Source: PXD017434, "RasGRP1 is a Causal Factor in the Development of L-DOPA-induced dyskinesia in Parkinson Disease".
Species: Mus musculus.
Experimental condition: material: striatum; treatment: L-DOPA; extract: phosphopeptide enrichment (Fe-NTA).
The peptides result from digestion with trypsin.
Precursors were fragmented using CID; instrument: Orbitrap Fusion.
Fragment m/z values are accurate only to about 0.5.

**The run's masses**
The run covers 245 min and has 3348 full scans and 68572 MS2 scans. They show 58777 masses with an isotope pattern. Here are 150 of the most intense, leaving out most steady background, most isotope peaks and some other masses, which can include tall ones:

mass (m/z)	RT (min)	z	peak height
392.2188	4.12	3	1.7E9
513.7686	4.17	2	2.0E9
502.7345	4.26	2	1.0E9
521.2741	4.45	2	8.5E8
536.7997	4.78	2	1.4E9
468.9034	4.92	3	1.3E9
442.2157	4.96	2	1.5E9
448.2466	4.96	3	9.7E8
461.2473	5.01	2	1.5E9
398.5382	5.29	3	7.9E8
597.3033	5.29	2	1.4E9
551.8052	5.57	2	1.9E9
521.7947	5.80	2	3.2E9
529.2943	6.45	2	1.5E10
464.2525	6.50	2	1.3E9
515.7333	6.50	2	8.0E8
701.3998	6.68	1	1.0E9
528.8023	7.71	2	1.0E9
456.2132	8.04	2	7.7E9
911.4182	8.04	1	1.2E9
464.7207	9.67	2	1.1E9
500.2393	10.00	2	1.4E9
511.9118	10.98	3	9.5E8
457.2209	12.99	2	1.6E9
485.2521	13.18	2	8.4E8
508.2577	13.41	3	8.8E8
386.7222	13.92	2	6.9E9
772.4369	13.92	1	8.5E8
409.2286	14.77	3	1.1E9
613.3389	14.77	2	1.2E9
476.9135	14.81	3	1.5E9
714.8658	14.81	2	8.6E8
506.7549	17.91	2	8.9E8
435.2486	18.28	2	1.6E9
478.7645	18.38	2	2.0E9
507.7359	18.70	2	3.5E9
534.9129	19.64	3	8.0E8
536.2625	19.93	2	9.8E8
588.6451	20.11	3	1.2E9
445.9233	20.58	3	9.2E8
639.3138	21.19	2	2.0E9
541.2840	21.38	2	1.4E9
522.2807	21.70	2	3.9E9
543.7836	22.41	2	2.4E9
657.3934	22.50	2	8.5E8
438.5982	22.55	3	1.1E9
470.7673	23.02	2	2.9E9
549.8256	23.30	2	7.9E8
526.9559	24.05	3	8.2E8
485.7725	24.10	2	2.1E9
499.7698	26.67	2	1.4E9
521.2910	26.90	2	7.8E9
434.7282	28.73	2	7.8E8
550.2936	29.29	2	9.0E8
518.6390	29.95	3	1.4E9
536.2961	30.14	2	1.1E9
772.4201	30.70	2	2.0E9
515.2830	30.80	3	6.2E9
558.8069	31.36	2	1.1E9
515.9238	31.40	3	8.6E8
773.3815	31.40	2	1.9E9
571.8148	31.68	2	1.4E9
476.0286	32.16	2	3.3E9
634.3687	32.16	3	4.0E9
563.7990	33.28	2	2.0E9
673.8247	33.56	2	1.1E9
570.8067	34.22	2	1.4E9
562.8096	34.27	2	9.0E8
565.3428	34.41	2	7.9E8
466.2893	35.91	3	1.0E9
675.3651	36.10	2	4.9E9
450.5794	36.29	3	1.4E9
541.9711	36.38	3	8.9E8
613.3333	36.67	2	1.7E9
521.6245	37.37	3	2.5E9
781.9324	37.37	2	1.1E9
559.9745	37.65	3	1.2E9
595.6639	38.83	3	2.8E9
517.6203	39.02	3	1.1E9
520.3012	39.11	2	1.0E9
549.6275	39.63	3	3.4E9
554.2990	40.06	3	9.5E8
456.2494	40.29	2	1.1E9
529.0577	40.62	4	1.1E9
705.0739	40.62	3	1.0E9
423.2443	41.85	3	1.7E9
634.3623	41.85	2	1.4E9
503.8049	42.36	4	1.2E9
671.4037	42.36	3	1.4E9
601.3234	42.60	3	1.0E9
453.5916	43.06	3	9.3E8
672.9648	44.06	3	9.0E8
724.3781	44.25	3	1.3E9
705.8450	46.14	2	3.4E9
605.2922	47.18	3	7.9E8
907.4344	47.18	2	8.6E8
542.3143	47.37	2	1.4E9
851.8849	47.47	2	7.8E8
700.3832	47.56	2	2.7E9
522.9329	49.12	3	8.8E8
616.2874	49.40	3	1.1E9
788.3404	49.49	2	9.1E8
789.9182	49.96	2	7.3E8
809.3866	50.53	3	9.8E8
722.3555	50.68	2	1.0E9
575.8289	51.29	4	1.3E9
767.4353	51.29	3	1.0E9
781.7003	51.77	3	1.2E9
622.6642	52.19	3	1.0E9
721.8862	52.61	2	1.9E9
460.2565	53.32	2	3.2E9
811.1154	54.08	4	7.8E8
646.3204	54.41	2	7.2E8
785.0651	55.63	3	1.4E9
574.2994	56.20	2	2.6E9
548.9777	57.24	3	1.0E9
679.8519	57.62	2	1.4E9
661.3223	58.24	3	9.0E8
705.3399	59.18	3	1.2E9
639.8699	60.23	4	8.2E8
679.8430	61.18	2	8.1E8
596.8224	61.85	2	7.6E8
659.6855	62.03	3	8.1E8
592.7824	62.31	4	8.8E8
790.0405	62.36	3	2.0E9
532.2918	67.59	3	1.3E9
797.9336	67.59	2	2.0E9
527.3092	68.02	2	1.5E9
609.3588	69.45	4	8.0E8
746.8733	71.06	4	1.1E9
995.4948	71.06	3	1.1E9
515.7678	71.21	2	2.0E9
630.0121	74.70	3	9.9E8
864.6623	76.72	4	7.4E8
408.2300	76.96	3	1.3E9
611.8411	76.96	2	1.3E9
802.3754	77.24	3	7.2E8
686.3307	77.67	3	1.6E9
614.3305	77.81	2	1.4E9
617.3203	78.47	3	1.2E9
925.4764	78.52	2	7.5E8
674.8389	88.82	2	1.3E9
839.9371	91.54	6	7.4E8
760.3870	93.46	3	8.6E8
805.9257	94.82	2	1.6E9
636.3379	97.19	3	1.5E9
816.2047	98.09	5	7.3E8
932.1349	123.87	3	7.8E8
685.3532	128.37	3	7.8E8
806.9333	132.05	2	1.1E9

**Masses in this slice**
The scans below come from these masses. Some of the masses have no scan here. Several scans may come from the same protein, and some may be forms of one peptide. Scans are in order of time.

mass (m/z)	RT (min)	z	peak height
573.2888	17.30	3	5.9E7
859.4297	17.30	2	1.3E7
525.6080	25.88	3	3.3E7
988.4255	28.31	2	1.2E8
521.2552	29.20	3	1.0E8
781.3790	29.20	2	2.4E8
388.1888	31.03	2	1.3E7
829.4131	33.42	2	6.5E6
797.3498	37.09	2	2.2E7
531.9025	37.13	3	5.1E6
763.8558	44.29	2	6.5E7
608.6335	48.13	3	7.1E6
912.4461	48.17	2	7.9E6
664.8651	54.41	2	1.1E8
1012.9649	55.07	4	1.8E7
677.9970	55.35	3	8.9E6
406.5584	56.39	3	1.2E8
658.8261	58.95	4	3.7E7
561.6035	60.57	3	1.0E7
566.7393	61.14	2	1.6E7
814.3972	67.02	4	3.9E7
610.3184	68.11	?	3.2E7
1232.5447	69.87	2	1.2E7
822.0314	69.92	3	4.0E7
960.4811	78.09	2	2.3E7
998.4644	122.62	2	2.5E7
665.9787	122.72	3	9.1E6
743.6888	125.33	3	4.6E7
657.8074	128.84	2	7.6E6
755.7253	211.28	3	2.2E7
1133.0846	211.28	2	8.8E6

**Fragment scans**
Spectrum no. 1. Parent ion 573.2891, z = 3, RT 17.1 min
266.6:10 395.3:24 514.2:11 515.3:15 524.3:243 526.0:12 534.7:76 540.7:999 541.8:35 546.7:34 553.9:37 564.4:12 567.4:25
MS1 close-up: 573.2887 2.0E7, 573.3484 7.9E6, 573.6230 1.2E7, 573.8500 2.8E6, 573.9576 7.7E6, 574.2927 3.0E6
Top candidate: [TMT6plex]-SQS[Phospho]TSEQEK[TMT6plex]R
Estimated probability: 0.40
Other candidates: [TMT6plex]-S[Phospho]QSTSEQEK[TMT6plex]R (confidence 0.40); anything else (confidence 0.20)
Same sequence; the site is what is uncertain.
Ion assignments under the best match: 540.7 p-H3PO4+++, 553.9 y7++, 567.4 p-H2O+++, 395.3 y4++

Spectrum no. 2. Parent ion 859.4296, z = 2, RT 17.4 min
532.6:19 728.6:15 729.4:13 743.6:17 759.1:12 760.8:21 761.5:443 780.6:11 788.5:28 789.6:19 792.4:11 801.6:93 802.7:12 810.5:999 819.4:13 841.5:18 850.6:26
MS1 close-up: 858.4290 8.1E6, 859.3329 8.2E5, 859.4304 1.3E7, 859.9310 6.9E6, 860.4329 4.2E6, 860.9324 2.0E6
Top candidate: [TMT6plex]-SQS[Phospho]TSEQEK[TMT6plex]R
Estimated probability: 0.20
Other candidates: [TMT6plex]-S[Phospho]QSTSEQEK[TMT6plex]R (confidence 0.15); [TMT6plex]-SQSTS[Phospho]EQEK[TMT6plex]R (confidence 0.15); [TMT6plex]-SQST[Phospho]SEQEK[TMT6plex]R (confidence 0.10); anything else (confidence 0.40)
Same sequence; the site is what is uncertain.
Ion assignments under the best match: 810.5 p-H3PO4++, 850.6 p-H2O++

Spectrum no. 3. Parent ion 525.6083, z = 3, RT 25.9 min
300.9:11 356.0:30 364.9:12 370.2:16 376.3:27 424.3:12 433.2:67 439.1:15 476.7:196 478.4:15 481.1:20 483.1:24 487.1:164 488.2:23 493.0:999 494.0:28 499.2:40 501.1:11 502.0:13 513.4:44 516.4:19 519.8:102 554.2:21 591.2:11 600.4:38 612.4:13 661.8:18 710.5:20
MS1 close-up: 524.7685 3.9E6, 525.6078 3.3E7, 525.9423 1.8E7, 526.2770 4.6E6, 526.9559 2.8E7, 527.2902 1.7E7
Top candidate: [TMT6plex]-AS[Phospho]LEHQSHK[TMT6plex]
Estimated probability: 0.99
Ion assignments: 493.0 p-H3PO4+++, 519.8 p-H2O+++, 433.2 y5++, 513.4 y2, 376.3 y1, 483.1 b7-H3PO4++

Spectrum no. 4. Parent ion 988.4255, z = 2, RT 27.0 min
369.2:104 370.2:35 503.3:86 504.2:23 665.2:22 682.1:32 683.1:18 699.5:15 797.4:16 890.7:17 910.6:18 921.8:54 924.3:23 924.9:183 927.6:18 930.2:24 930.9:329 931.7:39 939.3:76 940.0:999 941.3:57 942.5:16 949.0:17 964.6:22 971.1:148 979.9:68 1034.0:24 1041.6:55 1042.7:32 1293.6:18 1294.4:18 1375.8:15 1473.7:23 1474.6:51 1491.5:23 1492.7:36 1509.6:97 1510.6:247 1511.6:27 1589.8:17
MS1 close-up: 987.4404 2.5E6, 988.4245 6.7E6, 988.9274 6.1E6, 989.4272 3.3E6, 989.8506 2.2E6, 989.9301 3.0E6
Top candidate: [TMT6plex]-ASDSGPSSSSSSSSS[Phospho]PPR
Estimated probability: 0.55
Other candidates: [TMT6plex]-ASDSGPSSSSSS[Phospho]SSSPPR (confidence 0.10); [TMT6plex]-ASDSGPSSSSSSSS[Phospho]SPPR (confidence 0.10); [TMT6plex]-ASDSGPSSSSSSS[Phospho]SSPPR (confidence 0.10); anything else (confidence 0.15)
Same sequence; the site is what is uncertain.
Ion assignments under the best match: 971.1 y9, 369.2 y3, 1509.6 b15-H3PO4, 503.3 b3, 1041.6 y10-NH3, 1042.7 y10-NH3 13C, 1473.7 y15, 504.2 b3 13C, 665.2 y13++, 797.4 y7, 699.5 y7-H3PO4

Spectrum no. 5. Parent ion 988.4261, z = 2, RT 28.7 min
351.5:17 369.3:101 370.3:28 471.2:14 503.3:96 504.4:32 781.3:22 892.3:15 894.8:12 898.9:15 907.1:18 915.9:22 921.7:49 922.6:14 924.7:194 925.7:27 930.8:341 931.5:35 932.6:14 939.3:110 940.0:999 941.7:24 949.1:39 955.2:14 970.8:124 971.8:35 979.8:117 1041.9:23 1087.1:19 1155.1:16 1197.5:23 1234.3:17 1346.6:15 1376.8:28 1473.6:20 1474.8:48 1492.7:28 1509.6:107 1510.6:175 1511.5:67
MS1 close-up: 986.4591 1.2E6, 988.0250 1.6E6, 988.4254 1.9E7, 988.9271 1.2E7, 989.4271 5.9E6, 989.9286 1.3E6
Top candidate: [TMT6plex]-ASDSGPSSSSSSSSS[Phospho]PPR
Estimated probability: 0.15
Other candidates: [TMT6plex]-ASDSGPSSSS[Phospho]SSSSSPPR (confidence 0.10); [TMT6plex]-ASDSGPSSSSSS[Phospho]SSSPPR (confidence 0.05); [TMT6plex]-ASDSGPSSSSS[Phospho]SSSSPPR (confidence 0.05); anything else (confidence 0.65)
Same sequence; the site is what is uncertain.
Ion assignments under the best match: 979.8 p-H2O++, 939.3 p-H3PO4++, 1509.6 b15-H3PO4, 369.3 y3, 503.3 b3, 504.4 b3 13C, 1473.6 y15

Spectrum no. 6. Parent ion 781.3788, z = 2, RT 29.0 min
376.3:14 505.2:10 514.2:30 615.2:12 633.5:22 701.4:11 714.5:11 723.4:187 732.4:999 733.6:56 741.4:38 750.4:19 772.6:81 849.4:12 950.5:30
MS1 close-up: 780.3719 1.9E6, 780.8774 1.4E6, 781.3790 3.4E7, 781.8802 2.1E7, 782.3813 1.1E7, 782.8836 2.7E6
Top candidate: [TMT6plex]-S[Phospho]QSTSEQEK[TMT6plex]
Estimated probability: 0.50
Other candidates: [TMT6plex]-SQS[Phospho]TSEQEK[TMT6plex] (confidence 0.45)
Same sequence; the site is what is uncertain.
Ion assignments under the best match: 732.4 p-H3PO4++, 772.6 p-H2O++, 950.5 y6, 514.2 b3-H3PO4, 633.5 y3, 376.3 y1, 505.2 y2

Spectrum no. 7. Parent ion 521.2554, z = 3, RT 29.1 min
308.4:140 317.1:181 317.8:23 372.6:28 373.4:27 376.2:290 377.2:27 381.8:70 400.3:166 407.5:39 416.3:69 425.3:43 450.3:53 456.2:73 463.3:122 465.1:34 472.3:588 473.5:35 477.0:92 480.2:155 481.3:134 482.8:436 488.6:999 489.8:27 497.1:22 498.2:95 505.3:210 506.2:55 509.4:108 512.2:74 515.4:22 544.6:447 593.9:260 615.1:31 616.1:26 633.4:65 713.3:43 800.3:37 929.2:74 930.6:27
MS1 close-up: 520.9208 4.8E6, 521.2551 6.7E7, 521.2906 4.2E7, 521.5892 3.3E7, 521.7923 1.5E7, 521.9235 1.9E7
Top candidate: [TMT6plex]-SQS[Phospho]TSEQEK[TMT6plex]
Estimated probability: 0.55
Other candidates: [TMT6plex]-S[Phospho]QSTSEQEK[TMT6plex] (confidence 0.40); [TMT6plex]-SQST[Phospho]SEQEK[TMT6plex] (confidence 0.05)
Same sequence; the site is what is uncertain.
Ion assignments under the best match: 488.6 p-H3PO4+++, 544.6 b8-H3PO4++, 376.2 y1, 593.9 b8++, 505.3 y2, 317.1 b1, 480.2 b7-H3PO4++, 308.4 b4-H3PO4++, 929.2 b6, 456.2 b6-H2O++, 381.8 y4++, 633.4 y3, 506.2 y2 13C, 713.3 b4, 425.3 y5++, 800.3 b5, 465.1 b6++, 377.2 y1 13C

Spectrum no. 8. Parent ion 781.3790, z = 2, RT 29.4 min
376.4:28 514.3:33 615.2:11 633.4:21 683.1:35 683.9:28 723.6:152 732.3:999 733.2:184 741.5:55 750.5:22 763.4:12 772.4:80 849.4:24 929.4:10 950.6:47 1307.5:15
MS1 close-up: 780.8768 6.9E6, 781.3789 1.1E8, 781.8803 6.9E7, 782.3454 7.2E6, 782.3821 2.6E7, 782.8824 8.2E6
Top candidate: [TMT6plex]-S[Phospho]QSTSEQEK[TMT6plex]
Estimated probability: 0.55
Other candidates: [TMT6plex]-SQS[Phospho]TSEQEK[TMT6plex] (confidence 0.45)
Same sequence; the site is what is uncertain.
Ion assignments under the best match: 732.3 p-H3PO4++, 772.4 p-H2O++, 950.6 y6, 514.3 b3-H3PO4, 376.4 y1, 849.4 y5, 633.4 y3, 615.2 b4-H3PO4, 929.4 b6

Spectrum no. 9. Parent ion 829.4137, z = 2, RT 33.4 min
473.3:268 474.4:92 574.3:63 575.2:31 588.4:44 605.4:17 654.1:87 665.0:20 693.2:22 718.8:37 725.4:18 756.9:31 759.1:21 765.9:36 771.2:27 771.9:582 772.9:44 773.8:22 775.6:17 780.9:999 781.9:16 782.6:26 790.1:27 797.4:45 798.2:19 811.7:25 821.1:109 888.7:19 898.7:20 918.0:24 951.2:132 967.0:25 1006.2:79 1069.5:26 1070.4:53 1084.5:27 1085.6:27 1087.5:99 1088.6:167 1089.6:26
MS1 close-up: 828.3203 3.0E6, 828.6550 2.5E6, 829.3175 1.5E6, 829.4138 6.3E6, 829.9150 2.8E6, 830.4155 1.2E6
Top candidate: [TMT6plex]-QTDAQSASS[Phospho]PK[TMT6plex]
Estimated probability: 0.60
Other candidates: [TMT6plex]-QTDAQS[Phospho]ASSPK[TMT6plex] (confidence 0.15); [TMT6plex]-QTDAQSAS[Phospho]SPK[TMT6plex] (confidence 0.15)
Same sequence; the site is what is uncertain.
Ion assignments under the best match: 473.3 y2, 1087.5 b9-H3PO4, 474.4 y2 13C, 574.3 b3, 575.2 b3 13C, 1084.5 y8

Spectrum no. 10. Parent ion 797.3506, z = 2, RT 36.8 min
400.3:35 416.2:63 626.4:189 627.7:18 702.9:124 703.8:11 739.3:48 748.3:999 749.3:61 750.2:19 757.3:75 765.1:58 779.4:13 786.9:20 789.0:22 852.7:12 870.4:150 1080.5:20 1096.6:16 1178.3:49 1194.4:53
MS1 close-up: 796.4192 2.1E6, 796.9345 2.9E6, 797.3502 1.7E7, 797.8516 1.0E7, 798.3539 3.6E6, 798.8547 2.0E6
Top candidate: [TMT6plex]-GEPQC[Carbamidomethyl]S[Phospho]PEGPAR
Estimated probability: 0.90
Ion assignments: 748.3 p-H3PO4++, 626.4 y6, 870.4 b6-H3PO4, 416.2 b2, 1194.4 b8, 1178.3 y10, 400.3 y4, 1080.5 y10-H3PO4, 1096.6 b8-H3PO4

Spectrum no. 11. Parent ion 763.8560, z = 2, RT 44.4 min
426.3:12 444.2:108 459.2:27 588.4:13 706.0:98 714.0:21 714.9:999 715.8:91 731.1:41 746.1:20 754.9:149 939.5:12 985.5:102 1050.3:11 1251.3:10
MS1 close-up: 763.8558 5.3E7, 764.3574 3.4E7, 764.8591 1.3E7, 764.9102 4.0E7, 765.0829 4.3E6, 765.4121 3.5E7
Top candidate: [TMT6plex]-NDESQLS[Phospho]PATR
Estimated probability: 0.65
Other candidates: [TMT6plex]-NDES[Phospho]QLSPATR (confidence 0.35)
Same sequence; the site is what is uncertain.
Ion assignments under the best match: 714.9 p-H3PO4++, 754.9 p-H2O++, 444.2 y4, 985.5 b7-H3PO4, 459.2 b2

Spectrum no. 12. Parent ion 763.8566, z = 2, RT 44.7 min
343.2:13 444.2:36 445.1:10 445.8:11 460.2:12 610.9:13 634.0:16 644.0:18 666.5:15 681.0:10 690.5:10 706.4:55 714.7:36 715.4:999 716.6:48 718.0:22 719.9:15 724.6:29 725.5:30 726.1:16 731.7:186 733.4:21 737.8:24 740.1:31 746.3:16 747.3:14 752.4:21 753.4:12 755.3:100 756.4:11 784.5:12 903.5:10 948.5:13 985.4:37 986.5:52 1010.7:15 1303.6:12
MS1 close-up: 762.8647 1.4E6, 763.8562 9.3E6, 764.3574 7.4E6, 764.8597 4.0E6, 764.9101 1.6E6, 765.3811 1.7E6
Top candidate: [TMT6plex]-NDESQLS[Phospho]PATR
Estimated probability: 0.50
Other candidates: [TMT6plex]-NDES[Phospho]QLSPATR (confidence 0.35); anything else (confidence 0.15)
Same sequence; the site is what is uncertain.
Ion assignments under the best match: 706.4 y6-H2O, 985.4 b7-H3PO4, 444.2 y4, 724.6 y6, 445.1 y4 13C

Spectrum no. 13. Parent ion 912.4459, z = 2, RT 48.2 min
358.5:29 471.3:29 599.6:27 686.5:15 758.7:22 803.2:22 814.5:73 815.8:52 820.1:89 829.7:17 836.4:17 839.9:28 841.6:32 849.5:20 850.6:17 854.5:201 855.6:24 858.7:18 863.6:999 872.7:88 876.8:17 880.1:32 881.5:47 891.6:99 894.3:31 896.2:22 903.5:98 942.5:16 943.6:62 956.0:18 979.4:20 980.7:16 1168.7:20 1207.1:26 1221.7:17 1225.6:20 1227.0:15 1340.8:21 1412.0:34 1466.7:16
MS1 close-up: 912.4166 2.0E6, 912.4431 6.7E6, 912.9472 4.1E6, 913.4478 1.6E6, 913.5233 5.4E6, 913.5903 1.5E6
Top candidate: [TMT6plex]-QLQSEQPQTAAARS[Phospho]
Estimated probability: 0.95
Ion assignments: 863.6 p-H3PO4++, 903.5 p-H2O++, 820.1 b13++, 943.6 b6, 815.8 b5, 881.5 y8, 1412.0 b11, 358.5 b1, 471.3 b2, 599.6 b3, 1340.8 b10, 1225.6 y11, 1168.7 b8

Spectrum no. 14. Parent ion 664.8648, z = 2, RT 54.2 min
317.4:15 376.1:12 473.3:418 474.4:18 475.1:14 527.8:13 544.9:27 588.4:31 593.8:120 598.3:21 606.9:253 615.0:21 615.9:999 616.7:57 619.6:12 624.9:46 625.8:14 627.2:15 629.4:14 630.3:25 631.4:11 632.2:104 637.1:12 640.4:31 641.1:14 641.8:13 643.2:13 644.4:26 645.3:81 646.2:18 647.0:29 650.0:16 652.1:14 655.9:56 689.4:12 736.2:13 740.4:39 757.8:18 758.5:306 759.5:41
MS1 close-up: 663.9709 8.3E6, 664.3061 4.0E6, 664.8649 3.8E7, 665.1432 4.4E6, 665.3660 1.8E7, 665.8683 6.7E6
Top candidate: unknown

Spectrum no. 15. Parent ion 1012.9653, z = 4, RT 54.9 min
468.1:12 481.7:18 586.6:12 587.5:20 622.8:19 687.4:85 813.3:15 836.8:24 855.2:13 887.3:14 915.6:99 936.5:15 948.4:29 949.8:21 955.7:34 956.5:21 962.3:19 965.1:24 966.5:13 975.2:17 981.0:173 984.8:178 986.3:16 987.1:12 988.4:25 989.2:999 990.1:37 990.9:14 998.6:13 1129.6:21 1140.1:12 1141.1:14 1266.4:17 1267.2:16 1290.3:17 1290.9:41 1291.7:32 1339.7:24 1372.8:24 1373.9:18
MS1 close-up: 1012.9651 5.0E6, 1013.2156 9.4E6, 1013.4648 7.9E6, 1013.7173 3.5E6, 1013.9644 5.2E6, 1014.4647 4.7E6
Top candidate: [TMT6plex]-K[TMT6plex]AESSPNAEPSDEGNS[Phospho]REHSAGSC[Carbamidomethyl]TNFQC[Carbamidomethyl]K[TMT6plex]
Estimated probability: 0.35
Other candidates: [TMT6plex]-K[TMT6plex]AESSPNAEPSDEGNSREHS[Phospho]AGSC[Carbamidomethyl]TNFQC[Carbamidomethyl]K[TMT6plex] (confidence 0.15); [TMT6plex]-K[TMT6plex]AESSPNAEPSDEGNSREHSAGSC[Carbamidomethyl]T[Phospho]NFQC[Carbamidomethyl]K[TMT6plex] (confidence 0.10); [TMT6plex]-K[TMT6plex]AESSPNAEPSDEGNSREHSAGS[Phospho]C[Carbamidomethyl]TNFQC[Carbamidomethyl]K[TMT6plex] (confidence 0.10); anything else (confidence 0.30)
Same sequence; the site is what is uncertain.
Ion assignments under the best match: 1290.9 y20++, 965.1 y24-H3PO4+++, 1372.8 b9, 1339.7 b22-H3PO4++, 587.5 b1, 1373.9 b9 13C

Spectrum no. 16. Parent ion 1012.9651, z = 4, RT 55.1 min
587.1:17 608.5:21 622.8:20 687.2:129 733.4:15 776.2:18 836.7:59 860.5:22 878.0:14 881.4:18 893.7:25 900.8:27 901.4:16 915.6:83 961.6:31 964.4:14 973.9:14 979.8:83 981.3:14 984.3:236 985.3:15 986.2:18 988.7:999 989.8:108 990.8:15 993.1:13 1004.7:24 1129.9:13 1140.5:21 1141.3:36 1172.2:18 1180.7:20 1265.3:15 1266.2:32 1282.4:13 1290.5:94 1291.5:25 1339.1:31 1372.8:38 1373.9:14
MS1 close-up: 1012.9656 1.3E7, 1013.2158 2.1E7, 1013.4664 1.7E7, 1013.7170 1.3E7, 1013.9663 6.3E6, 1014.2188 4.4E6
Top candidate: [TMT6plex]-K[TMT6plex]AESSPNAEPSDEGNSREHS[Phospho]AGSC[Carbamidomethyl]TNFQC[Carbamidomethyl]K[TMT6plex]
Estimated probability: 0.25
Other candidates: [TMT6plex]-K[TMT6plex]AESSPNAEPSDEGNSREHSAGS[Phospho]C[Carbamidomethyl]TNFQC[Carbamidomethyl]K[TMT6plex] (confidence 0.25); [TMT6plex]-K[TMT6plex]AESSPNAEPSDEGNS[Phospho]REHSAGSC[Carbamidomethyl]TNFQC[Carbamidomethyl]K[TMT6plex] (confidence 0.20); [TMT6plex]-K[TMT6plex]AESSPNAEPSDEGNSREHSAGSC[Carbamidomethyl]T[Phospho]NFQC[Carbamidomethyl]K[TMT6plex] (confidence 0.20)
Same sequence; the site is what is uncertain.
Ion assignments under the best match: 988.7 p-H3PO4++++, 687.2 b9++, 1290.5 y20++, 836.7 b12++, 1372.8 b9, 1339.1 y21++, 961.6 b5, 893.7 b22-H3PO4+++, 1140.5 y18-H3PO4++, 1373.9 b9 13C

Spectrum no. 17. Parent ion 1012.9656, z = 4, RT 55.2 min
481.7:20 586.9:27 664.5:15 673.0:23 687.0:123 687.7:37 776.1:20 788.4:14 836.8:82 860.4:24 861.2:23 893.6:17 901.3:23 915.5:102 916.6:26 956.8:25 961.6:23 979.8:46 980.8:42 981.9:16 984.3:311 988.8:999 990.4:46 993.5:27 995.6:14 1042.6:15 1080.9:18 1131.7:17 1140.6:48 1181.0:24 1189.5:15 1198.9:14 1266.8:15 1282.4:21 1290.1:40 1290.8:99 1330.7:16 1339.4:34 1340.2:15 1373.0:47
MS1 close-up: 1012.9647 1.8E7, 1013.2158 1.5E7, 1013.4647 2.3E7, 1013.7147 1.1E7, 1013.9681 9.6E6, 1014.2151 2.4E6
Top candidate: [TMT6plex]-K[TMT6plex]AESSPNAEPSDEGNSREHS[Phospho]AGSC[Carbamidomethyl]TNFQC[Carbamidomethyl]K[TMT6plex]
Estimated probability: 0.30
Other candidates: [TMT6plex]-K[TMT6plex]AESSPNAEPSDEGNS[Phospho]REHSAGSC[Carbamidomethyl]TNFQC[Carbamidomethyl]K[TMT6plex] (confidence 0.25); [TMT6plex]-K[TMT6plex]AESSPNAEPSDEGNSREHSAGS[Phospho]C[Carbamidomethyl]TNFQC[Carbamidomethyl]K[TMT6plex] (confidence 0.15); [TMT6plex]-K[TMT6plex]AESSPNAEPSDEGNSREHSAGSC[Carbamidomethyl]T[Phospho]NFQC[Carbamidomethyl]K[TMT6plex] (confidence 0.15)
Same sequence; the site is what is uncertain.
Ion assignments under the best match: 988.8 p-H3PO4++++, 687.0 b9++, 1290.8 y20++, 836.8 b12++, 1140.6 y18-H3PO4++, 1373.0 b9, 990.4 y15-H3PO4++, 1290.1 y21-H3PO4++, 586.9 b7++, 961.6 b5

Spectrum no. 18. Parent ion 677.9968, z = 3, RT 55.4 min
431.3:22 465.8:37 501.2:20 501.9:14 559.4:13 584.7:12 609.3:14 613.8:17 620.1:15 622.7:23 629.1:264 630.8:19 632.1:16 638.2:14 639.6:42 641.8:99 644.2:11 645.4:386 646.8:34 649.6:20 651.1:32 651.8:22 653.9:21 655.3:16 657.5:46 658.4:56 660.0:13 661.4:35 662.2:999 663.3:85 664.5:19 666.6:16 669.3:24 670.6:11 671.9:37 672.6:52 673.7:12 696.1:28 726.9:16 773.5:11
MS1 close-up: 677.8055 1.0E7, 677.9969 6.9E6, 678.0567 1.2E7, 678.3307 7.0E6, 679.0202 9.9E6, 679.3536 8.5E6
Top candidate: [TMT6plex]-LC[Carbamidomethyl]SRDS[Phospho]AC[Carbamidomethyl]TPGAAK[TMT6plex]
Estimated probability: 0.70
Other candidates: [TMT6plex]-LC[Carbamidomethyl]S[Phospho]RDSAC[Carbamidomethyl]TPGAAK[TMT6plex] (confidence 0.10); [TMT6plex]-LC[Carbamidomethyl]SRDSAC[Carbamidomethyl]T[Phospho]PGAAK[TMT6plex] (confidence 0.05)
Same sequence; the site is what is uncertain.
Ion assignments under the best match: 645.4 p-H3PO4+++, 465.8 b6-H3PO4++

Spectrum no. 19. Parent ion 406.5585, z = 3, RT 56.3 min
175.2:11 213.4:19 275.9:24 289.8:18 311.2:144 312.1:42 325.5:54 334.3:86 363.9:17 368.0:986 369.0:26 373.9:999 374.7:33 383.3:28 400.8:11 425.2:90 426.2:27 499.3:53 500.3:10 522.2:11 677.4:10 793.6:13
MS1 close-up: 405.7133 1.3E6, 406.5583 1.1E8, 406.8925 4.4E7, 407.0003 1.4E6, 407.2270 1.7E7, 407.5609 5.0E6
Top candidate: [TMT6plex]-LSS[Phospho]PVLHR
Estimated probability: 0.75
Other candidates: [TMT6plex]-LS[Phospho]SPVLHR (confidence 0.20)
Same sequence; the site is what is uncertain.
Ion assignments under the best match: 373.9 p-H3PO4+++, 311.2 y5++, 425.2 y3, 499.3 b3-H3PO4, 426.2 y3 13C, 500.3 b3-H3PO4 13C

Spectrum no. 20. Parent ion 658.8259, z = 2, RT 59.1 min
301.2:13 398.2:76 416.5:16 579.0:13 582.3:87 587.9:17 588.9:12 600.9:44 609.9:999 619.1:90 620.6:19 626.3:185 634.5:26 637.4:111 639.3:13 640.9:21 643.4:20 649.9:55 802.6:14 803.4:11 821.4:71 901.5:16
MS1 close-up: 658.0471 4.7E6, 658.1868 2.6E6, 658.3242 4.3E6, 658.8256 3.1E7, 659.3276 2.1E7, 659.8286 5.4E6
Top candidate: [TMT6plex]-VSPS[Phospho]PTTYR
Estimated probability: 0.45
Other candidates: [TMT6plex]-VS[Phospho]PSPTTYR (confidence 0.40)
Same sequence; the site is what is uncertain.
Ion assignments under the best match: 609.9 p-H3PO4++, 637.4 y5, 582.3 b4-H3PO4, 398.2 b2-H2O, 649.9 p-H2O++

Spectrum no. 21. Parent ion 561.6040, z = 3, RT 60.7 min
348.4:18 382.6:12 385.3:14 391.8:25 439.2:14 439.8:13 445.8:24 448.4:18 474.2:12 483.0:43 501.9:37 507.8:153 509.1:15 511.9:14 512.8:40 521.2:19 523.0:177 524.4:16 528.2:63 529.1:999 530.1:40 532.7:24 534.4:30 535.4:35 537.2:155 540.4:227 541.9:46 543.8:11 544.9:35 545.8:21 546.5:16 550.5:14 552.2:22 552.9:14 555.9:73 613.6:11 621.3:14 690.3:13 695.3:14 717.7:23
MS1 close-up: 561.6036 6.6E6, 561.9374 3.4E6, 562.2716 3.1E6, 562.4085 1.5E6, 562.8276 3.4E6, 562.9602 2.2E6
Top candidate: [TMT6plex]-SIQHSIS[Phospho]M[Oxidation]PAMR
Estimated probability: 0.45
Other candidates: [TMT6plex]-SIQHS[Phospho]ISM[Oxidation]PAMR (confidence 0.35); [TMT6plex]-S[Phospho]IQHSISM[Oxidation]PAMR (confidence 0.05); anything else (confidence 0.15)
Same sequence; the site is what is uncertain.
Ion assignments under the best match: 529.1 p-H3PO4+++, 540.4 b3-H2O, 523.0 b7-H2O++, 483.0 b7-H3PO4++, 391.8 b5++, 445.8 y8-H3PO4++

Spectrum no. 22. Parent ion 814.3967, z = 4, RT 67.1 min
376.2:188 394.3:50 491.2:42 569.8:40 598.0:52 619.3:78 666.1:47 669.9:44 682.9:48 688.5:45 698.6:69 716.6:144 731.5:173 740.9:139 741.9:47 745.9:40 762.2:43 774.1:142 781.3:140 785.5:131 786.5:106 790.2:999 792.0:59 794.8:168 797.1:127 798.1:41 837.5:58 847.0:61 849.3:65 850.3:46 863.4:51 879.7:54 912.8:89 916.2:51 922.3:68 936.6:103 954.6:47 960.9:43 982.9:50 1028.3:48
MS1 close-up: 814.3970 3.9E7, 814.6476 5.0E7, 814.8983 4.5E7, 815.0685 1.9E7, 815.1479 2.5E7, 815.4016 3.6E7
Top candidate: [TMT6plex]-AEK[TMT6plex]PSALNS[Phospho]EEETHEQSTEQDK[TMT6plex]
Estimated probability: 0.65
Other candidates: [TMT6plex]-AEK[TMT6plex]PS[Phospho]ALNSEEETHEQSTEQDK[TMT6plex] (confidence 0.30)
Same sequence; the site is what is uncertain.
Ion assignments under the best match: 790.2 p-H3PO4++++, 376.2 y1, 716.6 y10++, 781.3 y11++, 936.6 y6, 912.8 b12++, 619.3 y3, 849.3 y5, 863.4 b12-H3PO4++, 394.3 b3++, 669.9 b9-H3PO4++, 491.2 y2

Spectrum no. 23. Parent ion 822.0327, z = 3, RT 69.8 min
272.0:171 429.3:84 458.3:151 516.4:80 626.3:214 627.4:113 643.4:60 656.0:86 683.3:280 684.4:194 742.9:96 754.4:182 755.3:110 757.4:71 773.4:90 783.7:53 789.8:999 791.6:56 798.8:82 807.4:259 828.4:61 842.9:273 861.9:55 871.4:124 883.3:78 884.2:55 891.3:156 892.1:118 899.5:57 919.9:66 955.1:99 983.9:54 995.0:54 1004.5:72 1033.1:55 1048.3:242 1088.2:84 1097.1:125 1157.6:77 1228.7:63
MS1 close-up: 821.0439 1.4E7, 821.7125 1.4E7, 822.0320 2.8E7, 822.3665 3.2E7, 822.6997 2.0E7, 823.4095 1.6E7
Top candidate: [TMT6plex]-GAASGPSAAEEAGS[Phospho]EEAGPAGEPR
Estimated probability: 0.99
Ion assignments: 789.8 p-H3PO4+++, 683.3 y7, 842.9 b17-H3PO4++, 1048.3 b22-H3PO4++, 626.3 y6, 754.4 y8, 272.0 y2, 891.3 b17++, 458.3 y4, 1097.1 b22++, 627.4 y6 13C, 755.3 y8 13C, 955.1 b20-H3PO4++, 1088.2 b22-H2O++, 429.3 b3, 516.4 b4, 883.3 y9, 1157.6 b11, 757.4 b7, 1228.7 b12, 828.4 b8, 643.4 b13++, 899.5 b9, 791.6 b15++, 884.2 y9 13C, 995.0 b20-H2O++, 983.9 b21-H3PO4++

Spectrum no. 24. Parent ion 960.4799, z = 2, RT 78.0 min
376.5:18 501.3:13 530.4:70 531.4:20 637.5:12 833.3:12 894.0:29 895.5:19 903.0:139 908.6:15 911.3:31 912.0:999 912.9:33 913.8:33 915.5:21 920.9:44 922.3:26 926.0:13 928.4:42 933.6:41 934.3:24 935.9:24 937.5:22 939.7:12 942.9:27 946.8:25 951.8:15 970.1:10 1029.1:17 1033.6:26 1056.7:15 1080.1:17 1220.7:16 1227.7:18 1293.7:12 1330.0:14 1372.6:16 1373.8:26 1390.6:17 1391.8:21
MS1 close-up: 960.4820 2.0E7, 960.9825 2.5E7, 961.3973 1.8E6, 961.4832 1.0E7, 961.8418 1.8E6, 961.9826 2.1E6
Top candidate: [TMT6plex]-AMS[Phospho]TTSVTSSQPGK[TMT6plex]
Estimated probability: 0.60
Other candidates: [TMT6plex]-AMST[Phospho]TSVTSSQPGK[TMT6plex] (confidence 0.15); anything else (confidence 0.25)
Same sequence; the site is what is uncertain.
Ion assignments under the best match: 912.0 p-H3PO4++, 530.4 y3, 933.6 y7, 1373.8 b11-NH3, 915.5 y7-H2O, 531.4 y3 13C, 501.3 b3-H3PO4

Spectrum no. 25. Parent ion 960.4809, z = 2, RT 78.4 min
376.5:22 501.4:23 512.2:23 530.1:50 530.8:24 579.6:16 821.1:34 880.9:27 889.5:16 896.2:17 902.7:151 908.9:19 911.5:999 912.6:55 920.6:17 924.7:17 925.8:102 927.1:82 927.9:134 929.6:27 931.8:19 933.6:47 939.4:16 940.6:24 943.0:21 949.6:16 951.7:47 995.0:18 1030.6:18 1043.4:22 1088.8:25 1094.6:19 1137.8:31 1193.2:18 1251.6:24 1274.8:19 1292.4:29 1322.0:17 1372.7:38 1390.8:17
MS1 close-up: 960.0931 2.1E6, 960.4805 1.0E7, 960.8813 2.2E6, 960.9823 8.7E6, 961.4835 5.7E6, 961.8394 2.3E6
Top candidate: [TMT6plex]-AMS[Phospho]TTSVTSSQPGK[TMT6plex]
Estimated probability: 0.55
Other candidates: [TMT6plex]-AMSTT[Phospho]SVTSSQPGK[TMT6plex] (confidence 0.10); [TMT6plex]-AMSTTS[Phospho]VTSSQPGK[TMT6plex] (confidence 0.10); [TMT6plex]-AMST[Phospho]TSVTSSQPGK[TMT6plex] (confidence 0.10); anything else (confidence 0.15)
Same sequence; the site is what is uncertain.
Ion assignments under the best match: 911.5 p-H3PO4++, 933.6 y7, 951.7 p-H2O++, 1372.7 b11-H2O, 1088.8 b8, 530.8 y3, 501.4 b3-H3PO4, 376.5 y1

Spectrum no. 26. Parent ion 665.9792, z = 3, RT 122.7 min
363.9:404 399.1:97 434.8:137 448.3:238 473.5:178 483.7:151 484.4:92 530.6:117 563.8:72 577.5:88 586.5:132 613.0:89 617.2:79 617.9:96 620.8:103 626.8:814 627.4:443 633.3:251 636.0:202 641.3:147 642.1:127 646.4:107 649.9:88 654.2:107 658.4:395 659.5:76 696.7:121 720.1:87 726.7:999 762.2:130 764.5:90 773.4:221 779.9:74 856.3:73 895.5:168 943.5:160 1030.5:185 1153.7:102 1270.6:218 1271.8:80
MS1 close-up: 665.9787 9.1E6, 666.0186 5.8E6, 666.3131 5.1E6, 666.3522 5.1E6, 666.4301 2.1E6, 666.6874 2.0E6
Top candidate: [TMT6plex]-DSAS[Phospho]PGAASGLDPLDSAR
Estimated probability: 0.75
Other candidates: [TMT6plex]-DS[Phospho]ASPGAASGLDPLDSAR (confidence 0.15)
Same sequence; the site is what is uncertain.
Ion assignments under the best match: 363.9 b6-H3PO4++, 658.4 y6, 633.3 p-H3PO4+++, 448.3 y4, 773.4 y7, 1030.5 y10, 895.5 b7, 943.5 y9, 641.3 y6-NH3, 620.8 b12-H3PO4++, 659.5 y6 13C, 563.8 b11-H3PO4++

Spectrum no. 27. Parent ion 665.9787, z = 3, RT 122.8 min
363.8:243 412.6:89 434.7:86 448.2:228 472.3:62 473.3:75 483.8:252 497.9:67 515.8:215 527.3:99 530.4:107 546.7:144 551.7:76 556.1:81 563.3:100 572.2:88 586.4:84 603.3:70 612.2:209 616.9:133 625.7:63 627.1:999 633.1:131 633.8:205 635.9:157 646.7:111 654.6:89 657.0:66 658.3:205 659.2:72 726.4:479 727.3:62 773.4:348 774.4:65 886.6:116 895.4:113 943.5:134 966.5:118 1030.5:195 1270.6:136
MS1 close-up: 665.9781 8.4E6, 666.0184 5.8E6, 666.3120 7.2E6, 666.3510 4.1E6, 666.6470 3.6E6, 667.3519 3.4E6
Top candidate: [TMT6plex]-DSAS[Phospho]PGAASGLDPLDSAR
Estimated probability: 0.85
Other candidates: [TMT6plex]-DS[Phospho]ASPGAASGLDPLDSAR (confidence 0.15)
Same sequence; the site is what is uncertain.
Ion assignments under the best match: 726.4 b6-H3PO4, 773.4 y7, 483.8 b8++, 448.2 y4, 515.8 y10++, 612.2 b11++, 633.8 p-H3PO4+++, 658.3 y6, 1030.5 y10, 546.7 b10-H2O++, 943.5 y9, 966.5 b8, 886.6 y8, 895.4 b7, 563.3 b11-H3PO4++, 527.3 b9++, 556.1 b10++, 551.7 y11++, 659.2 y6 13C, 603.3 b11-H2O++, 774.4 y7 13C, 472.3 y9++, 727.3 b6-H3PO4 13C

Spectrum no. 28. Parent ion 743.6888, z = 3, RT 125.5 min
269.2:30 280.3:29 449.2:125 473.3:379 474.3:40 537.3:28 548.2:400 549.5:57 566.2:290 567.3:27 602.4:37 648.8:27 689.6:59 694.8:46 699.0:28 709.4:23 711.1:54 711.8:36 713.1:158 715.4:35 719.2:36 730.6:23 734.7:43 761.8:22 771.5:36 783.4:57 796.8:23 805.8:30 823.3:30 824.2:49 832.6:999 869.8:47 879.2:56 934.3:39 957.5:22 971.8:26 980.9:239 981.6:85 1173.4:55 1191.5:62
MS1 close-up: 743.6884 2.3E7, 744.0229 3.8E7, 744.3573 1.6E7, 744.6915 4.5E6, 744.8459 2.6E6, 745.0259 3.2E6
Top candidate: unassigned

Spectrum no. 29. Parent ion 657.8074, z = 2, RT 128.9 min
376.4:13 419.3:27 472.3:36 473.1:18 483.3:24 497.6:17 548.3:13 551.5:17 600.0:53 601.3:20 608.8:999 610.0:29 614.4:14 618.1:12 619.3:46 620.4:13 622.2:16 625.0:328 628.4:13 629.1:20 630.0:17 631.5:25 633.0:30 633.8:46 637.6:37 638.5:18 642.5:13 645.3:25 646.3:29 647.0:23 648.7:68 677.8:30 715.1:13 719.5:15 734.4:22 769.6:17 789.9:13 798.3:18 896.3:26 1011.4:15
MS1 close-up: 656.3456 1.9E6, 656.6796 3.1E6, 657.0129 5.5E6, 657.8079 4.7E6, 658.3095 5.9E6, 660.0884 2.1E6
Top candidate: [TMT6plex]-S[Phospho]PSWEPFR
Estimated probability: 0.30
Other candidates: [TMT6plex]-SPS[Phospho]WEPFR (confidence 0.05); anything else (confidence 0.65)
Same sequence; the site is what is uncertain.
Ion assignments under the best match: 608.8 p-H3PO4++, 419.3 y3, 896.3 b5, 483.3 b3-H3PO4, 734.4 y5

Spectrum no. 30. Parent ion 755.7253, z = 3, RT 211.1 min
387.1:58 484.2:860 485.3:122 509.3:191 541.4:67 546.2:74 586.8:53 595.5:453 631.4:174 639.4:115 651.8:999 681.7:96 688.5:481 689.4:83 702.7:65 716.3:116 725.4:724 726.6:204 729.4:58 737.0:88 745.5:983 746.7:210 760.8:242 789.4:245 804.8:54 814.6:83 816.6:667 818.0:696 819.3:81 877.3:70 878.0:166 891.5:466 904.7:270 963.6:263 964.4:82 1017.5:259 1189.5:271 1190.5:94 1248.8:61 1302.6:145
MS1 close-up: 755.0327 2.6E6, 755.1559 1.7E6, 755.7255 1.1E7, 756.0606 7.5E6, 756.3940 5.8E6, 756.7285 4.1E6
Top candidate: [TMT6plex]-GGNT[Phospho]PPALGDLFAGGFPVLR
Estimated probability: 0.99
Ion assignments: 651.8 b11++, 745.5 y7, 484.2 y4, 725.4 b12++, 818.0 b15++, 816.6 y8, 688.5 y6, 891.5 b16++, 595.5 b10++, 1189.5 b10, 904.7 y17++, 963.6 y9, 1017.5 b8, 789.4 b14++, 760.8 b13++, 746.7 y7 13C, 509.3 b8++, 631.4 y5, 1302.6 b11, 485.3 y4 13C, 639.4 b4, 681.7 y13++, 1190.5 b10 13C, 689.4 y6 13C, 964.4 y9 13C, 546.2 b10-H3PO4++, 541.4 b4-H3PO4, 1248.8 y12, 387.1 y3

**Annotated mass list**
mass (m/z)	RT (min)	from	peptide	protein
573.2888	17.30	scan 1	[TMT6plex]-SQS[Phospho]TSEQEK[TMT6plex]R (site uncertain)	Bcr
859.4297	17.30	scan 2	[TMT6plex]-SQS[Phospho]TSEQEK[TMT6plex]R (only a guess)	Bcr, if the peptide is right
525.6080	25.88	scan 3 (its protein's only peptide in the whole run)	[TMT6plex]-AS[Phospho]LEHQSHK[TMT6plex]	Spp1 (rests on one peptide)
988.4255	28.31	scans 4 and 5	[TMT6plex]-ASDSGPSSSSSSSSS[Phospho]PPR (site uncertain)	Dbn1
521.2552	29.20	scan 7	[TMT6plex]-SQS[Phospho]TSEQEK[TMT6plex] (site uncertain)	Bcr
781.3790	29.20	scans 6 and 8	[TMT6plex]-S[Phospho]QSTSEQEK[TMT6plex] (site uncertain)	Bcr
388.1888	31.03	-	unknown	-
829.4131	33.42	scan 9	[TMT6plex]-QTDAQSASS[Phospho]PK[TMT6plex] (site uncertain)	Grip1
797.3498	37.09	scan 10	[TMT6plex]-GEPQC[Carbamidomethyl]S[Phospho]PEGPAR	Hcn2
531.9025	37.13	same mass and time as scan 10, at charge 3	[TMT6plex]-GEPQC[Carbamidomethyl]S[Phospho]PEGPAR	Hcn2
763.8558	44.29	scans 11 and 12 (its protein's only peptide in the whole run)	[TMT6plex]-NDESQLS[Phospho]PATR (site uncertain)	Plec (rests on one peptide)
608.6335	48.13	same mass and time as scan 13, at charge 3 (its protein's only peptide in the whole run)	[TMT6plex]-QLQSEQPQTAAARS[Phospho]	Atp6v1h (rests on one peptide)
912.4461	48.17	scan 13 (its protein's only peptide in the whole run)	[TMT6plex]-QLQSEQPQTAAARS[Phospho]	Atp6v1h (rests on one peptide)
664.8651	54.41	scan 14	unknown	-
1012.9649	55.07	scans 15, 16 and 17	[TMT6plex]-K[TMT6plex]AESSPNAEPSDEGNS[Phospho]REHSAGSC[Carbamidomethyl]TNFQC[Carbamidomethyl]K[TMT6plex] (only a guess)	Sparcl1, if the peptide is right
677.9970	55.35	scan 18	[TMT6plex]-LC[Carbamidomethyl]SRDS[Phospho]AC[Carbamidomethyl]TPGAAK[TMT6plex] (site uncertain)	Hcn2
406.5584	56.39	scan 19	[TMT6plex]-LSS[Phospho]PVLHR (site uncertain)	Dbn1
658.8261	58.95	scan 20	[TMT6plex]-VSPS[Phospho]PTTYR (site uncertain)	Bcr
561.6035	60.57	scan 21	[TMT6plex]-SIQHSIS[Phospho]M[Oxidation]PAMR (site uncertain)	Tpd52
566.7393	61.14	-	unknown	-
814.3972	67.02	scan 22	[TMT6plex]-AEK[TMT6plex]PSALNS[Phospho]EEETHEQSTEQDK[TMT6plex] (site uncertain)	Sparcl1
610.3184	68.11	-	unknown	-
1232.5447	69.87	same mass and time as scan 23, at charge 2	[TMT6plex]-GAASGPSAAEEAGS[Phospho]EEAGPAGEPR	Hcn2
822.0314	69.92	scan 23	[TMT6plex]-GAASGPSAAEEAGS[Phospho]EEAGPAGEPR	Hcn2
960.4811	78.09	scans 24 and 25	[TMT6plex]-AMS[Phospho]TTSVTSSQPGK[TMT6plex] (uncertain)	Dbnl, if the peptide is right
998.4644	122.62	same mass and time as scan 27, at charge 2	[TMT6plex]-DSAS[Phospho]PGAASGLDPLDSAR (site uncertain)	Hcn2
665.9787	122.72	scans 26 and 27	[TMT6plex]-DSAS[Phospho]PGAASGLDPLDSAR (site uncertain)	Hcn2
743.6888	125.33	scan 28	unknown	-
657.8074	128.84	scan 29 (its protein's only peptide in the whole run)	[TMT6plex]-S[Phospho]PSWEPFR (only a guess)	Hspb1, if the peptide is right (rests on one peptide)
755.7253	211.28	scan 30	[TMT6plex]-GGNT[Phospho]PPALGDLFAGGFPVLR	Wipf3
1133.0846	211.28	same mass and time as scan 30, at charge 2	[TMT6plex]-GGNT[Phospho]PPALGDLFAGGFPVLR	Wipf3

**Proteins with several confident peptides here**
- Scans 1, 6, 7, 8 and 20: 3 peptides of Breakpoint cluster region protein (Bcr, Q6PAJ1). These scans cover residues 301-310 and 355-363 of its 1270 residues. Scan 2 may belong here too.
- Scans 4 and 19: 2 peptides of Drebrin (Dbn1, Q9QXS6). These scans cover residues 140-147 and 330-347 of its 706 residues. Scan 5 may belong here too.
- Scans 10, 18, 23, 26 and 27: 4 peptides of Potassium/sodium hyperpolarization-activated cyclic nucleotide-gated channel 2 (Hcn2, O88703). These scans cover residues 62-75, 85-96, 106-129 and 839-856 of its 863 residues.
- Scans 16, 17 and 22: 2 peptides of SPARC-like protein 1 (Sparcl1, P70663). These scans cover residues 62-83 and 396-425 of its 650 residues. Scan 15 may belong here too.